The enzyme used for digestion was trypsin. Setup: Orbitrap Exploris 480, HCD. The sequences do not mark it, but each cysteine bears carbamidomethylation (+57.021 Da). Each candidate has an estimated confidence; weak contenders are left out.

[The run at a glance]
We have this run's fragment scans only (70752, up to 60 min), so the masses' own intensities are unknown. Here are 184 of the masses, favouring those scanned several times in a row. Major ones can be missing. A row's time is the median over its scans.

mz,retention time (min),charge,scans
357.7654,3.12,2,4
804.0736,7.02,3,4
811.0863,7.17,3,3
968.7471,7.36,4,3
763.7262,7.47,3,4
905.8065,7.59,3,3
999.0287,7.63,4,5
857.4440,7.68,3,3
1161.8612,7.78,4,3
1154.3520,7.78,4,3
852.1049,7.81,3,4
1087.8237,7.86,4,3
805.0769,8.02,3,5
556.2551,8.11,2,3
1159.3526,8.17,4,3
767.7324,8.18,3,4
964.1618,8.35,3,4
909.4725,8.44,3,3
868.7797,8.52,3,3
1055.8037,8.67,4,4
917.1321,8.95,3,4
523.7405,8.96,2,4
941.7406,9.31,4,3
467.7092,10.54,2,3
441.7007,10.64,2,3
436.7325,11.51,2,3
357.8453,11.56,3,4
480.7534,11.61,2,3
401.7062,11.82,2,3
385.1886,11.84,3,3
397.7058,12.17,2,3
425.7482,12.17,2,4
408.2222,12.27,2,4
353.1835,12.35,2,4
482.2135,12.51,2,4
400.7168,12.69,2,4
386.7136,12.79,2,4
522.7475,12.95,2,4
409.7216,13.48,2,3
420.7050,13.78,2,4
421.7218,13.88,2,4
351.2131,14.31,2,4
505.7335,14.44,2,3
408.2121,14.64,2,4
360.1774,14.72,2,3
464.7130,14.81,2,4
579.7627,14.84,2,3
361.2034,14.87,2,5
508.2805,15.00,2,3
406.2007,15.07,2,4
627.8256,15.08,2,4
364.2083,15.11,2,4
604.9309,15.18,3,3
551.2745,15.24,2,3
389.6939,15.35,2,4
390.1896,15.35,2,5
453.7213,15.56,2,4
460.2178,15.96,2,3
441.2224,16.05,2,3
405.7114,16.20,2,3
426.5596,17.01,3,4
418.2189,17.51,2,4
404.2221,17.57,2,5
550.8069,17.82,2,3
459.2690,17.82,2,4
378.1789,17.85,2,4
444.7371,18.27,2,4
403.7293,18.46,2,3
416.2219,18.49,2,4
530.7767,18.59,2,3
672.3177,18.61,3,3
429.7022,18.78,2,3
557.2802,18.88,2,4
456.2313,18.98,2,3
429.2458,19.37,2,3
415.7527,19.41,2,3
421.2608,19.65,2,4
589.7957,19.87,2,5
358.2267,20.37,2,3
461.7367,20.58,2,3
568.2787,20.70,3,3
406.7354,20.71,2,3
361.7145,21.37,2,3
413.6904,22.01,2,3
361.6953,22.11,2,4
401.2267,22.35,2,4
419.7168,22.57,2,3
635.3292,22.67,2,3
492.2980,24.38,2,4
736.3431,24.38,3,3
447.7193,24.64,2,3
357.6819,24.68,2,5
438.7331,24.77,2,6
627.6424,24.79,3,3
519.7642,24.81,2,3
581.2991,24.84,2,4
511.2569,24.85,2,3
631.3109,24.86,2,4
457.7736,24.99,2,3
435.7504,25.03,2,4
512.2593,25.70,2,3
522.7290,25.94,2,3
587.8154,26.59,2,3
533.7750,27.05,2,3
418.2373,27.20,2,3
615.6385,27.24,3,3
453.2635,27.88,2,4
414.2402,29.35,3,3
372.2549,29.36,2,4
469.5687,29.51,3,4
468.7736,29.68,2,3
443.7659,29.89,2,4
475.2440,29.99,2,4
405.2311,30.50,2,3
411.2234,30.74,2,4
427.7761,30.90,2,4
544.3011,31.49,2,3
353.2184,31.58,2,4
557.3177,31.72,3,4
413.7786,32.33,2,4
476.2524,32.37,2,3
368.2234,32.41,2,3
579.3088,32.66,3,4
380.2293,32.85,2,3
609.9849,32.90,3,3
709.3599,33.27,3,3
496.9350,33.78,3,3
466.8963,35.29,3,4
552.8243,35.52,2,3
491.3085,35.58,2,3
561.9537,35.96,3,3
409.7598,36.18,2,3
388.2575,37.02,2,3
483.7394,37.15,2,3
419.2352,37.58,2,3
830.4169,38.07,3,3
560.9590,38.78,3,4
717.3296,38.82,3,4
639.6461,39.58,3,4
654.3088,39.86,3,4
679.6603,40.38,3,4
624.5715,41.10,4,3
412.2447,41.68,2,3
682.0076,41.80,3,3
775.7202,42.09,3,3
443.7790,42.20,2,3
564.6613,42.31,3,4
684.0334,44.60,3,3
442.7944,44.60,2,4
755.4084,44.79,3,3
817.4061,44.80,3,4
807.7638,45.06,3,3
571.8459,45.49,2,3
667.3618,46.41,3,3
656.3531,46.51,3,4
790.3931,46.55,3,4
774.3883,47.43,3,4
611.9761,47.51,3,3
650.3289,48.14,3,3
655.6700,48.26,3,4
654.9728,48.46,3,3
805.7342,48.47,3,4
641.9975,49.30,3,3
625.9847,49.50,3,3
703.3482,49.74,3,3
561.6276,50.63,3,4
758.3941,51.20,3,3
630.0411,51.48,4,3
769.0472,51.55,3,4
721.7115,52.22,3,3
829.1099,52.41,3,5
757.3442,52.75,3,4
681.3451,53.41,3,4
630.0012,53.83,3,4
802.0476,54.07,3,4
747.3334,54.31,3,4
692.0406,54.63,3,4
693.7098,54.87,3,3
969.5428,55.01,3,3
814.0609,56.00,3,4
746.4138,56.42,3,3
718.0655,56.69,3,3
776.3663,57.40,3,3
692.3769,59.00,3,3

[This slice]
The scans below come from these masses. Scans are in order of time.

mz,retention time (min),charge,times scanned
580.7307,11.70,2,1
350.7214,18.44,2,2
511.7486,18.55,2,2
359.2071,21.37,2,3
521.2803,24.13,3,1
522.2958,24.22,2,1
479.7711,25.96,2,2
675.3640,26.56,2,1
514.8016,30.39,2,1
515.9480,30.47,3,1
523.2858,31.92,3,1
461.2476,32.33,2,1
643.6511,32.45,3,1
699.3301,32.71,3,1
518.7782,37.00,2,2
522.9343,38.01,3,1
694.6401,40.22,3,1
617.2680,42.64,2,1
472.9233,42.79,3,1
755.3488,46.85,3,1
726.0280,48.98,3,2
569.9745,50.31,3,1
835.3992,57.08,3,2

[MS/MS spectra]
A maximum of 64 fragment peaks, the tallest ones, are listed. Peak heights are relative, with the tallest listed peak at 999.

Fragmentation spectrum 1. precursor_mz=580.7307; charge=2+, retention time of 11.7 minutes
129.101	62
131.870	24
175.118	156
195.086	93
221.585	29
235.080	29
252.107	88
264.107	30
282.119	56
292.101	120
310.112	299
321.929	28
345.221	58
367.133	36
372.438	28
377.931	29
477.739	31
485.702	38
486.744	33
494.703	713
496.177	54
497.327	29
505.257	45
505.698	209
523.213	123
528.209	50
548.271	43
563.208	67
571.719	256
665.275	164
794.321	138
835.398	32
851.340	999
Plausible peptides:
1. DGHGECCGIR (99%)
Identified fragments:
y7 851.340
y8²⁺ 494.703
b3 310.112
parent-H2O²⁺ 571.719
y5 665.275
y1 175.118
y6 794.321
y9²⁺ 523.213
b3-H2O 292.101
internal GH 195.086
internal GHG 252.107
y3 345.221
a3 282.119
b5 496.177
y8-H2O²⁺ 485.702
b4 367.133

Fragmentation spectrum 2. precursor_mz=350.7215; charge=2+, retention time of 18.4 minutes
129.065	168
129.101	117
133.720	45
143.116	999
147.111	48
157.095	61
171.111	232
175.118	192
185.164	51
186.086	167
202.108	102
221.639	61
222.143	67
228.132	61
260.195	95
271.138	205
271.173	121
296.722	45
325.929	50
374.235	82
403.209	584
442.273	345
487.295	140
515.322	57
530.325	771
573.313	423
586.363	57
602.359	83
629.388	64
Plausible peptides:
1. AVGVNLK (90%)
Identified fragments:
a2 143.116
y5 530.325
b2 171.111
internal GVN 271.138
y1-H2O 129.101
y2 260.195
y3 374.235
y6 629.388
b3 228.132
internal VG 157.095
y1 147.111

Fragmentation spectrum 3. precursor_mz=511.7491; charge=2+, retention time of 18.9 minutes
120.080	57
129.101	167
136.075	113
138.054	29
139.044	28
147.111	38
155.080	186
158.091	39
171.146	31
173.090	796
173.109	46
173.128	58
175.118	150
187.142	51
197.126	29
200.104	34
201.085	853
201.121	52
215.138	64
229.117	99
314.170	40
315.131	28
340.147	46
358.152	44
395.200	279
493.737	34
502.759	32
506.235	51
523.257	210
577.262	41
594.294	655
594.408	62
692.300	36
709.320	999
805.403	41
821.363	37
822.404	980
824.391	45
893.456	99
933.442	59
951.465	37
Plausible peptides:
1. AELDAQGYR (99%)
Identified fragments:
y6 709.320
y7 822.404
b2 201.085
a2 173.090
y5 594.294
y3 395.200
y4 523.257
y1 175.118
Imm-Y 136.075
internal LD 229.117
y8-H2O 933.442
internal LD-CO 201.121
y4-NH3 506.235
y5-NH3 577.262
b3 314.170
y1-NH3 158.091
y6-NH3 692.300

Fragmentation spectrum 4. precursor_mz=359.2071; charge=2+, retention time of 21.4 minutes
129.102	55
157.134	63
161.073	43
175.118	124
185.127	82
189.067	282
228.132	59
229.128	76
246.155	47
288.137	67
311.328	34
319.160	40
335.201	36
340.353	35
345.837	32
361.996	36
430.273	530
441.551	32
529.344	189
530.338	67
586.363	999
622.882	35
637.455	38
Plausible peptides:
1. MGVALAR (95%)
Identified fragments:
y6 586.363
y4 430.273
b2 189.067
y5 529.344
y1 175.118
internal AL 185.127
y2-NH3 229.128
b3 288.137
internal AL-CO 157.134
internal GVA 228.132
y2 246.155
a2 161.073

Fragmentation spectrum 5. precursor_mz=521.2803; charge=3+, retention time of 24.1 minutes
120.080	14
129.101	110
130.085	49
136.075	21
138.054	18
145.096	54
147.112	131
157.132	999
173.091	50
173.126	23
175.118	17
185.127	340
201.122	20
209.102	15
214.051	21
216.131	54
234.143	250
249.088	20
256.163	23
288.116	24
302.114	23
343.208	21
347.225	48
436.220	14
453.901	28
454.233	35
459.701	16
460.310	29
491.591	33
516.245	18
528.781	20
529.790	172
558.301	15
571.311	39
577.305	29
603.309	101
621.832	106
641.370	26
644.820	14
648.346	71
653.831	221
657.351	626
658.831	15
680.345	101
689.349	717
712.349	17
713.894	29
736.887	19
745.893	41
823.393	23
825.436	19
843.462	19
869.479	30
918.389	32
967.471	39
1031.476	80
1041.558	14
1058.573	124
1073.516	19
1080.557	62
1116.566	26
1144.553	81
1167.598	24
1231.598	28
Plausible peptides:
1. ALATM[+15.9949]PSREELLSK (99%)
Identified fragments:
a2 157.132
y12²⁺ 689.349
y12-CH4SO²⁺ 657.351
b2 185.127
y2 234.143
y11²⁺ 653.831
y9²⁺ 529.790
y1 147.112
y9 1058.573
y1-H2O 129.101
y11-CH4SO²⁺ 621.832
y10²⁺ 603.309
y12-H2O²⁺ 680.345
y2-H2O 216.131
internal AT-CO 145.096
internal AT 173.091
y1-NH3 130.085
y3 347.225
y13²⁺ 745.893
y10-CH4SO²⁺ 571.311
y4 460.310
y13-CH4SO²⁺ 713.894
b3 256.163
internal LS-CO 173.126
internal LS 201.122
internal TM[+15.9949] 249.088
y13-H2O²⁺ 736.887
y9-NH3 1041.558
y11-H2O²⁺ 644.820
y11³⁺ 436.220

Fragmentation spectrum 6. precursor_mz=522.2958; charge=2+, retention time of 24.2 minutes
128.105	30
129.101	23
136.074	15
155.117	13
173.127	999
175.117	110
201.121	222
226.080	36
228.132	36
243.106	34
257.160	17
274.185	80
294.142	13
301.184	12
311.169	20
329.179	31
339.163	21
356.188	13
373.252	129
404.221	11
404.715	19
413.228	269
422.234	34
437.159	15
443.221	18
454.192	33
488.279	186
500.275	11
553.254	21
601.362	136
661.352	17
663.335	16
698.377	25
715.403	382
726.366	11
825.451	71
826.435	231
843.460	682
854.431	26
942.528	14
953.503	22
Plausible peptides:
1. TVQNLDVVR (99%)
Identified fragments:
a2 173.127
y7 843.460
y6 715.403
y7-H2O²⁺ 413.228
y7-NH3 826.435
b2 201.121
y4 488.279
y5 601.362
y3 373.252
y1 175.117
y2 274.185
y7-H2O 825.451
internal VQ 228.132
internal QN 243.106
y7²⁺ 422.234
b3 329.179
y6-NH3 698.377
b3-H2O 311.169
b4 443.221
y2-NH3 257.160
y8 942.528
internal QNL 356.188
y5²⁺ 301.184

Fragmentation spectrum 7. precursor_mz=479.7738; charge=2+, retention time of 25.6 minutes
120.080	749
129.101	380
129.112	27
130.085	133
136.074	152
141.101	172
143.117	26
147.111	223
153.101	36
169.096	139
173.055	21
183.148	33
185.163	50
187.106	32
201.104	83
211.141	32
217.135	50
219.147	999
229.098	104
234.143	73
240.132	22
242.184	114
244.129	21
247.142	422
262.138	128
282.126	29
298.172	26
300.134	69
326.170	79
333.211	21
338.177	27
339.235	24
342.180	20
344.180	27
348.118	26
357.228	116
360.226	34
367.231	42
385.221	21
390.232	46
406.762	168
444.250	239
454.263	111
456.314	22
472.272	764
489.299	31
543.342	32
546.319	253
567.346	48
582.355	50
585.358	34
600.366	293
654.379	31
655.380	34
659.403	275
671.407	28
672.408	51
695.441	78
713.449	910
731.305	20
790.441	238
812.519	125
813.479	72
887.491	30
Plausible peptides:
1. APMIGVGVSK (99%)
Identified fragments:
y5-NH3 472.272
y1-H2O 129.101
y7 659.403
y6 546.319
y9²⁺ 444.250
y8 790.441
y1 147.111
a2 141.101
b2 169.096
y1-NH3 130.085
y2 234.143
b3 300.134
y4 390.232
y5 489.299
y9 887.491
b3-H2O 282.126
internal GVS 244.129
y3 333.211
internal PMI 342.180
Likely co-fragmented peptide: FVIKPIDK, charge 2, m/z 480.30; its peaks: b2 247.142, y2 262.138, b3 360.226, y5 600.366, y6 713.449, y7 812.519, b7 813.479

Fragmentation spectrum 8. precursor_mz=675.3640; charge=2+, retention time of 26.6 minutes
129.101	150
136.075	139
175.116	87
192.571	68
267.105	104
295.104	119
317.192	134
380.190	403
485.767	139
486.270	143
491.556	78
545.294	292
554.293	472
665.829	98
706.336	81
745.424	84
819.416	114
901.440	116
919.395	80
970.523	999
Plausible peptides:
1. IEHPQSLIDAAR (99%)
Identified fragments:
y9 970.523
y10²⁺ 554.293
b3 380.190
y5 545.294
y9²⁺ iso1 486.270
y9²⁺ 485.767
y3 317.192
internal EH 267.105
y1 175.116
y7 745.424

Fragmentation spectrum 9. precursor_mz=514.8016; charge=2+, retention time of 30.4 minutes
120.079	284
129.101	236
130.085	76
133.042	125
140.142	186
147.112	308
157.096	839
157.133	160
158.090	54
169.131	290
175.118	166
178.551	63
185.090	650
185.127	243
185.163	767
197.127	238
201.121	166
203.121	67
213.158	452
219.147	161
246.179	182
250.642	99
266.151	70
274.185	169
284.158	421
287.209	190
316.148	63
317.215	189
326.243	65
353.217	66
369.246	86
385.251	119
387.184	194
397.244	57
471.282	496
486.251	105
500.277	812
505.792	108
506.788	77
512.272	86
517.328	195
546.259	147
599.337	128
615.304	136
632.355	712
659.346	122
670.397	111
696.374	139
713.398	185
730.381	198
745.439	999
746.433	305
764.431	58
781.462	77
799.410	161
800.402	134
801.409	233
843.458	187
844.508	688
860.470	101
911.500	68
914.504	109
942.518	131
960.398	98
Plausible peptides:
1. SPVIDSIAVK (99%)
Identified fragments:
y7 745.439
a2 157.096
internal VI-CO 185.163
y6 632.355
y8 844.508
b2 185.090
y9²⁺ 471.282
internal VI 213.158
b3 284.158
y1 147.112
internal PV-CO 169.131
internal IA 185.127
internal PV 197.127
y1-H2O 129.101
y5 517.328
internal DSIA 387.184
y3 317.215
y2 246.179
internal SI 201.121
internal IA-CO 157.133
parent-H2O²⁺ 505.792
b5 512.272
a4 369.246
y1-NH3 130.085
b3-H2O 266.151
internal IDS 316.148
b4 397.244

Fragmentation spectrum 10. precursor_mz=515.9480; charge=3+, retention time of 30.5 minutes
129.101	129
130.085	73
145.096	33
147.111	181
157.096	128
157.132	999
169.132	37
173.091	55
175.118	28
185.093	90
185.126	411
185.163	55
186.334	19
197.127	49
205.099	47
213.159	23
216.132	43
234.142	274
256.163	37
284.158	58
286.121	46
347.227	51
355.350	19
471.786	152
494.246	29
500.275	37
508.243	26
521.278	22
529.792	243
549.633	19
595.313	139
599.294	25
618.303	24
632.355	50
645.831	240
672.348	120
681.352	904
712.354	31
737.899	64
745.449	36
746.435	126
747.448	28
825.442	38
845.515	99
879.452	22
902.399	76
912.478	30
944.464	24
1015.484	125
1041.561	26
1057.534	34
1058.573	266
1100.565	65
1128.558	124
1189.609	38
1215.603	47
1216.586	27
Compared with scan 5, this peptide measures about 16.00 Da lighter. The peaks in common include that scan's b2, b3, y1, y2, y3, y9 and y9²⁺. Moved by the same mass, divided by the ion's charge: scan 5's y10²⁺ to 595.313, y11²⁺ to 645.831, y12²⁺ to 681.352, y13²⁺ to 737.899.
Plausible peptides:
1. ALATMPSREELLSK (99%)
Identified fragments:
a2 157.132
y12²⁺ 681.352
b2 185.126
y2 234.142
y9 1058.573
y9²⁺ 529.792
y11²⁺ 645.831
y1 147.111
y10²⁺ 595.313
y1-H2O 129.101
y12-H2O²⁺ 672.348
y1-NH3 130.085
y13²⁺ 737.899
internal AT 173.091
y3 347.227
y2-H2O 216.132
y10 1189.609
b3 256.163
internal AT-CO 145.096
internal PSREEL 712.354
y9-NH3 1041.561
y9-NH3²⁺ 521.278

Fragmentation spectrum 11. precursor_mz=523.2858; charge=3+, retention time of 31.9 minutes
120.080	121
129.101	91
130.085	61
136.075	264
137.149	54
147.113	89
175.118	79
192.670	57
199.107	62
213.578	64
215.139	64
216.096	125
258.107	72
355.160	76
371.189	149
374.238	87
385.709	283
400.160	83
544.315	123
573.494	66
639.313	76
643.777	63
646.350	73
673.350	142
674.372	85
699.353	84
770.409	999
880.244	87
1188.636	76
Plausible peptides:
1. IAGELSQVPEQIQR (90%)
Identified fragments:
y6 770.409
y6²⁺ 385.709
b4 371.189
y5 673.350
internal SQ 216.096
y4 544.315
b7 699.353
y1 175.118
internal PEQ 355.160
internal EQ 258.107

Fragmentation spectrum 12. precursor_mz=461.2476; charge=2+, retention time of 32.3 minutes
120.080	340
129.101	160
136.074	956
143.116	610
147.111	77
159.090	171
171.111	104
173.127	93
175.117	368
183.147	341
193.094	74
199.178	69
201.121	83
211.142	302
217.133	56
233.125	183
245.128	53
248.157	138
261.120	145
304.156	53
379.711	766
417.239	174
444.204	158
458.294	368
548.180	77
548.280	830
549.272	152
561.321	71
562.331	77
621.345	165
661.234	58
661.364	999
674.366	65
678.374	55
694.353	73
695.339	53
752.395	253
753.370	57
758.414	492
Plausible peptides:
1. YPLMIER (99%)
Identified fragments:
y5 661.364
Imm-Y 136.074
y4 548.280
y6²⁺ 379.711
y6 758.414
y1 175.117
internal PL-CO 183.147
internal PL 211.142
a2 233.125
y3 417.239
b2 261.120
internal LM-CO 217.133
y2 304.156
internal LM 245.128

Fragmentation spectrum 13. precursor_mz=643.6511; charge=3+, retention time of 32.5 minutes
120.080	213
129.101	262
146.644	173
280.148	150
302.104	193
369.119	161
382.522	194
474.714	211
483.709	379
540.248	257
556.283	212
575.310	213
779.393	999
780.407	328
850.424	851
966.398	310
Plausible peptides:
1. HKEESPEELAGFTEAVR (90%)
Identified fragments:
y7 779.393
y8 850.424
b8²⁺ 483.709
b8 966.398
b9²⁺ 540.248
y5 575.310
Imm-F 120.080

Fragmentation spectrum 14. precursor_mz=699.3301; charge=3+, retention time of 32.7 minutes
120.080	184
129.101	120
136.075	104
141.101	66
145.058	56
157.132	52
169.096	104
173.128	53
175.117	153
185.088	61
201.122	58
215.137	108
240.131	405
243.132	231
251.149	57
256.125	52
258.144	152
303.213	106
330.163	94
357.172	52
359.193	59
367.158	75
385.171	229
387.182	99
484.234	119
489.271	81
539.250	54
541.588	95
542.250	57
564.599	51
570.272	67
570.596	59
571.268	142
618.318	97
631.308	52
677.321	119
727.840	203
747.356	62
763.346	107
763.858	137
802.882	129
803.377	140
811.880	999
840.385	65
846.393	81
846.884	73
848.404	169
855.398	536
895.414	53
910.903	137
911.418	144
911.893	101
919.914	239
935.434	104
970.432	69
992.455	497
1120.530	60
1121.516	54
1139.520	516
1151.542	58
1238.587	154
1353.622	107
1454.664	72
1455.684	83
Plausible peptides:
1. GSLESPATDVFGSTEEGEKR (99%)
Identified fragments:
y15²⁺ 811.880
y16²⁺ 855.398
y10 1139.520
y9 992.455
b3-H2O 240.131
y17²⁺ 919.914
internal LE 243.132
internal ESPA 385.171
y13²⁺ 727.840
Imm-F 120.080
y7 848.404
y11 1238.587
y1 175.117
b3 258.144
y17-NH3²⁺ 911.418
b6 571.268
y15-NH3²⁺ 803.377
y17-H2O²⁺ 910.903
y15-H2O²⁺ 802.882
internal PATDV 484.234
y12²⁺ 677.321
internal LE-CO 215.137
y14²⁺ 763.346
y12 1353.622
y2 303.213
internal PA 169.096
y8 935.434
b4 387.182
y5 618.318
internal SLE 330.163
y4 489.271
y16-H2O²⁺ 846.393
y16-NH3²⁺ 846.884
y13 1454.664
y10²⁺ 570.272
internal PA-CO 141.101
y6 747.356
internal SL 201.122
b2 145.058
y10-H2O 1121.516
internal SL-CO 173.128
internal PATDVF 631.308
internal SPA 256.125
internal SPAT 357.172

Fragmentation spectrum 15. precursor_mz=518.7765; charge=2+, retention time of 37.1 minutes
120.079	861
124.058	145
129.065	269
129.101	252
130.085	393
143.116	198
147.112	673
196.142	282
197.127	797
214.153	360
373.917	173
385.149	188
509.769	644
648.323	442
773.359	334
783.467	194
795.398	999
Plausible peptides: not identified

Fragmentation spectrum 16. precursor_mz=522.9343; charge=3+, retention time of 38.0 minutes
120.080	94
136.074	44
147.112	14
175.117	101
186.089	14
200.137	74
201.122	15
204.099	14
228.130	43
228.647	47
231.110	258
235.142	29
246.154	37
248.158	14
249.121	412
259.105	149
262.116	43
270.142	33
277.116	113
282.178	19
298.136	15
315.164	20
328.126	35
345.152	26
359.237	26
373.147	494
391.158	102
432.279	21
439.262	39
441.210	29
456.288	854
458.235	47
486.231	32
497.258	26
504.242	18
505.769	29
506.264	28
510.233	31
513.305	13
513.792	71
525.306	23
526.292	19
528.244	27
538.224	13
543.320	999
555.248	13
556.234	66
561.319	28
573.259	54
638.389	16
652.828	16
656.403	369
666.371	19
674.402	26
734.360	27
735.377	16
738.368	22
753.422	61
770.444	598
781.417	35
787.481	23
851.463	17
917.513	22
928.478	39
Plausible peptides: no peptide assigned

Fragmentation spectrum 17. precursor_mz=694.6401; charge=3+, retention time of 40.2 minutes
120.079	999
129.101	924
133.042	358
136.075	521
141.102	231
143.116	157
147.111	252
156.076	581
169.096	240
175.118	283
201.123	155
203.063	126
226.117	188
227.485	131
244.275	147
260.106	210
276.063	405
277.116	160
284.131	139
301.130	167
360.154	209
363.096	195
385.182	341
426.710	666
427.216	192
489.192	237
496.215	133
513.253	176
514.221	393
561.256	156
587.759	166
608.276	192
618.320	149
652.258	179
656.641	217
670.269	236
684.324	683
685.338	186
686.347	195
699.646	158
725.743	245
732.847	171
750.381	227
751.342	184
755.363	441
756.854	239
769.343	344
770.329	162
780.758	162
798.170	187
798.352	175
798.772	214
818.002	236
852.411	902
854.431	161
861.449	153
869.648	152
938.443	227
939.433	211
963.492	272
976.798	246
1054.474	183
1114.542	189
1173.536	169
Plausible peptides:
1. ETFEYVVCDSPAGIETGAH (99%)
Identified fragments:
Imm-F 120.079
y9 852.411
y7 684.324
y9²⁺ 426.710
y1 156.076
Imm-Y 136.075
y8 755.363
internal CD 276.063
y5 514.221
Imm-C(cam) 133.042
b6 769.343
y4 385.182
internal PA 169.096
b4-H2O 489.192
b5 670.269
internal PA-CO 141.102
y10 939.433
internal VC 260.106
b3-H2O 360.154
internal CDS 363.096
internal PAG 226.117
y11 1054.474
b5-H2O 652.258
internal FE 277.116
y3 284.131
y5-H2O 496.215
internal DS 203.063

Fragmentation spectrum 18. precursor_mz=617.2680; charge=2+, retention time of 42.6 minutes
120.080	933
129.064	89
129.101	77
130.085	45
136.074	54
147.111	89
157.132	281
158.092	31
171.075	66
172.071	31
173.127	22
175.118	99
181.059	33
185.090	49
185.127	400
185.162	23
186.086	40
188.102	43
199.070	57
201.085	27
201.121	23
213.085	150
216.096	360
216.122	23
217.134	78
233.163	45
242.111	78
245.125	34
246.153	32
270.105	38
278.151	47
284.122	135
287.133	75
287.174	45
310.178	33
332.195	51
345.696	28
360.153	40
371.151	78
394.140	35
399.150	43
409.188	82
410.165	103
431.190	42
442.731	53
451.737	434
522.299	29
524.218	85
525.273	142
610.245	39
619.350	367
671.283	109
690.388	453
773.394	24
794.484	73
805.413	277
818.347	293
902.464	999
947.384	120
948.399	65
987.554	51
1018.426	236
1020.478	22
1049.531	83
Plausible peptides:
1. TNAEFFDMMK (99%)
Identified fragments:
Imm-F 120.080
b2 216.096
y6 818.347
y8 1018.426
y7 947.384
y5 671.283
internal FFD 410.165
y1 147.111
y4 524.218
y3 409.188
y1-H2O 129.101
b3 287.133
b2-NH3 199.070
y2 278.151
y1-NH3 130.085
b4-NH3 399.150
a2 188.102
b3-NH3 270.105
internal FDM 394.140

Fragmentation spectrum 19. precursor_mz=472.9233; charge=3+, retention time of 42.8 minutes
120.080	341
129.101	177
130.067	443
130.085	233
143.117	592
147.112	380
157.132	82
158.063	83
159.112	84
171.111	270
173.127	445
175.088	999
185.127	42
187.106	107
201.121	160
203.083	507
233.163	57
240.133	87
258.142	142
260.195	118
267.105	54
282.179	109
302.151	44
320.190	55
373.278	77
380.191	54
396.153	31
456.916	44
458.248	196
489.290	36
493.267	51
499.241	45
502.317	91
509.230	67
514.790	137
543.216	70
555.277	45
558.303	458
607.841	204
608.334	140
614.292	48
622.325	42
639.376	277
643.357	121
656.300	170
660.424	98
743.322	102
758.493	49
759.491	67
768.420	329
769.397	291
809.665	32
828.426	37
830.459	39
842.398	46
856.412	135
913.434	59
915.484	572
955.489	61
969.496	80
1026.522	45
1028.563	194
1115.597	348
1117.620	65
Plausible peptides:
1. MAVSLFEHELIK (99%)
Identified fragments:
a2 175.088
internal AV-CO 143.117
y7 915.484
b2 203.083
y9²⁺ 558.303
internal SL-CO 173.127
y1 147.112
y9 1115.597
Imm-F 120.080
y6 768.420
y5 639.376
internal AV 171.111
y1-NH3 130.085
y10²⁺ 607.841
y7²⁺ 458.248
y8 1028.563
y1-H2O 129.101
internal SL 201.121
internal AVS 258.142
y8²⁺ 514.790
y11²⁺ 643.357
y2 260.195
internal VS 187.106
y4 502.317
internal AVS-H2O 240.133
internal VS-CO 159.112
y3 373.278
internal FEHE 543.216
internal EHEL 509.230
y5²⁺ 320.190
internal EH 267.105
internal HEL 380.191
b3 302.151

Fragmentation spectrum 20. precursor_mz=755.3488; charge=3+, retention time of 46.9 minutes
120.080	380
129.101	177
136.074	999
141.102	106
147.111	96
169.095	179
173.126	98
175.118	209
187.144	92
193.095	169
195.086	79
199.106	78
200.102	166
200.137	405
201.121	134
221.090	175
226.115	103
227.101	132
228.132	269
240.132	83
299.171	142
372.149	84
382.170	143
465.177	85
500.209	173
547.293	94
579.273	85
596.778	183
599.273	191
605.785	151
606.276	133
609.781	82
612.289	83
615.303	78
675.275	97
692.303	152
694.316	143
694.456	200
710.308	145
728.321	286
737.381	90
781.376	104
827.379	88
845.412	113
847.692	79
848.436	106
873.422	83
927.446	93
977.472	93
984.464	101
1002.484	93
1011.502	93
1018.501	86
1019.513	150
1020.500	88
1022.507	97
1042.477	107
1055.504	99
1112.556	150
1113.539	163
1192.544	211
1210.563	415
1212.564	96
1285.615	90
Plausible peptides:
1. NLADFMAQYPATNVEVAGHTD (99%)
Identified fragments:
Imm-Y 136.074
y12 1210.563
a2 200.137
Imm-F 120.080
y7 728.321
b2 228.132
y12-H2O 1192.544
y6 599.273
y12-H2O²⁺ 596.778
internal PA 169.095
y5 500.209
internal AQ 200.102
b6 692.303
y12²⁺ 605.785
y7-H2O 710.308
b3 299.171
y10 1042.477
internal PA-CO 141.102
b6-NH3 675.275
y8 827.379
internal ADFM 465.177
y3 372.149
internal GH 195.086

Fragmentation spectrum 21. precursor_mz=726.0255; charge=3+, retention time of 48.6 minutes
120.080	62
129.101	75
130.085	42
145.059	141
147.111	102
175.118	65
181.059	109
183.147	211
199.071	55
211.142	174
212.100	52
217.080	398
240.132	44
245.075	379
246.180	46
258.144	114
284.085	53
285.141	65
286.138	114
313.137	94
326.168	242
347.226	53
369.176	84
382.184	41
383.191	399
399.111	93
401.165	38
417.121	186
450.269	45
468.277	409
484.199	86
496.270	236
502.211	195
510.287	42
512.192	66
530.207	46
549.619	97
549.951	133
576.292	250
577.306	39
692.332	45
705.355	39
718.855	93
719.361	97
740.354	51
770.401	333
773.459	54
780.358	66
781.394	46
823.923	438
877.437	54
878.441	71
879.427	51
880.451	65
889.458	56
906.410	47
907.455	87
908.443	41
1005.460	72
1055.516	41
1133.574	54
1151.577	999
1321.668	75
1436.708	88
Plausible peptides:
1. DEN[+0.9840]GIPLDGIPFHPYYTVK (98%)
Identified fragments:
y9 1151.577
y14²⁺ 823.923
internal N[+0.9840]GIP 383.191
a2 217.080
b2 245.075
y6 770.401
y9²⁺ 576.292
internal PLD 326.168
internal PLDGI 496.270
internal IP-CO 183.147
a5 502.211
b4 417.121
internal IP 211.142
internal N[+0.9840]GI 286.138
y1 147.111
y12²⁺ iso1 719.361
b4-H2O 399.111
y12²⁺ 718.855
y12 1436.708
y7 907.455
y1-H2O 129.101
b5-H2O 512.192
Imm-F 120.080
y9-H2O 1133.574
y3 347.226
b16-H2O²⁺ 906.410
b5 530.207
y2 246.180
y4 510.287
y1-NH3 130.085
internal PFH 382.184

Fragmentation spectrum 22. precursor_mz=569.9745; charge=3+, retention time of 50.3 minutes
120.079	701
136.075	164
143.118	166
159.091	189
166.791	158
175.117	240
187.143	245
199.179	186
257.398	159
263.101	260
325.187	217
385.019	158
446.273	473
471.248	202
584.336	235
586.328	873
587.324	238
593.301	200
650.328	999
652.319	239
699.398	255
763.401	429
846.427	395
Plausible peptides:
1. LTQQLFDVLGM[+15.9949]AVTR (99%)
Identified fragments:
y6 650.328
y6-CH4SO 586.328
Imm-F 120.079
y4 446.273
y7 763.401
b7 846.427
internal FD 263.101
a2 187.143
y1 175.117
b5 584.336
b3-H2O 325.187
b4 471.248
y5 593.301

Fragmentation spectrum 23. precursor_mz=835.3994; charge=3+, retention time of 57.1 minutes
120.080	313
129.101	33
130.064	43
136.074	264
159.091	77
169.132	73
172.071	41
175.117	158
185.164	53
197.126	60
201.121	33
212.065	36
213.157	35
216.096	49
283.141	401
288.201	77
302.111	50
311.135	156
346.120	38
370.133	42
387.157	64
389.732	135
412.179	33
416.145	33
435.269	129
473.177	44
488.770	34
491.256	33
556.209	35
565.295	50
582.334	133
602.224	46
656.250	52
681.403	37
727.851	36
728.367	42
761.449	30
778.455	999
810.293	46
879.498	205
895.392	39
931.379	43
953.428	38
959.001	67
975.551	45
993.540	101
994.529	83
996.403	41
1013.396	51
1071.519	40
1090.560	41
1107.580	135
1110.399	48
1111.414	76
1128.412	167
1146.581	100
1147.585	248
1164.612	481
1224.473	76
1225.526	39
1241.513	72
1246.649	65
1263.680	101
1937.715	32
Plausible peptides:
1. FYTDEGNWDLVGNNTPVFFIR (99%)
Identified fragments:
y6 778.455
y10 1164.612
a2 283.141
Imm-F 120.080
Imm-Y 136.074
y10-NH3 1147.585
y7 879.498
b9 1128.412
y1 175.117
b2 311.135
y9 1107.580
y6²⁺ 389.732
y4 582.334
y3 435.269
y8 993.540
y11 1263.680
y10-H2O 1146.581
Imm-W 159.091
y2 288.201
b10-NH3 1224.473
b9-NH3 1111.414
internal PV-CO 169.132
b10 1241.513
y11-NH3 1246.649
internal GNNT 387.157
internal PV 197.126
internal LV-CO 185.164
b5 656.250
b8 1013.396
internal WD 302.111
internal NT 216.096
b9-H2O 1110.399
b7-NH3 810.293
y8-H2O 975.551
internal GNWD 473.177
internal GN 172.071
y9-NH3 1090.560
internal TDE 346.120
y5 681.403
internal LV 213.157
y8-NH3²⁺ 488.770
b3 412.179

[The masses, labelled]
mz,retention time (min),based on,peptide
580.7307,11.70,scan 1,DGHGECCGIR
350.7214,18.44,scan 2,AVGVNLK
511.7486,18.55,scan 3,AELDAQGYR
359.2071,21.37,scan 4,MGVALAR
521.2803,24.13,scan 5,ALATM[+15.9949]PSREELLSK
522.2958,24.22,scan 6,TVQNLDVVR
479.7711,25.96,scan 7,APMIGVGVSK
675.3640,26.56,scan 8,IEHPQSLIDAAR
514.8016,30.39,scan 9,SPVIDSIAVK
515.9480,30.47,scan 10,ALATMPSREELLSK
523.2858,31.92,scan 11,IAGELSQVPEQIQR
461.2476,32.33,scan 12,YPLMIER
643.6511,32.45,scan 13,HKEESPEELAGFTEAVR
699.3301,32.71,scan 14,GSLESPATDVFGSTEEGEKR
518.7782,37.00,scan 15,not assigned
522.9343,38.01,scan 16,not assigned
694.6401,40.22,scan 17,ETFEYVVCDSPAGIETGAH
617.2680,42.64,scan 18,TNAEFFDMMK
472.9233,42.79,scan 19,MAVSLFEHELIK
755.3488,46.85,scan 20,NLADFMAQYPATNVEVAGHTD
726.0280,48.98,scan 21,DEN[+0.9840]GIPLDGIPFHPYYTVK
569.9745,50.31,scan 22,LTQQLFDVLGM[+15.9949]AVTR
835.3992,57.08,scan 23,FYTDEGNWDLVGNNTPVFFIR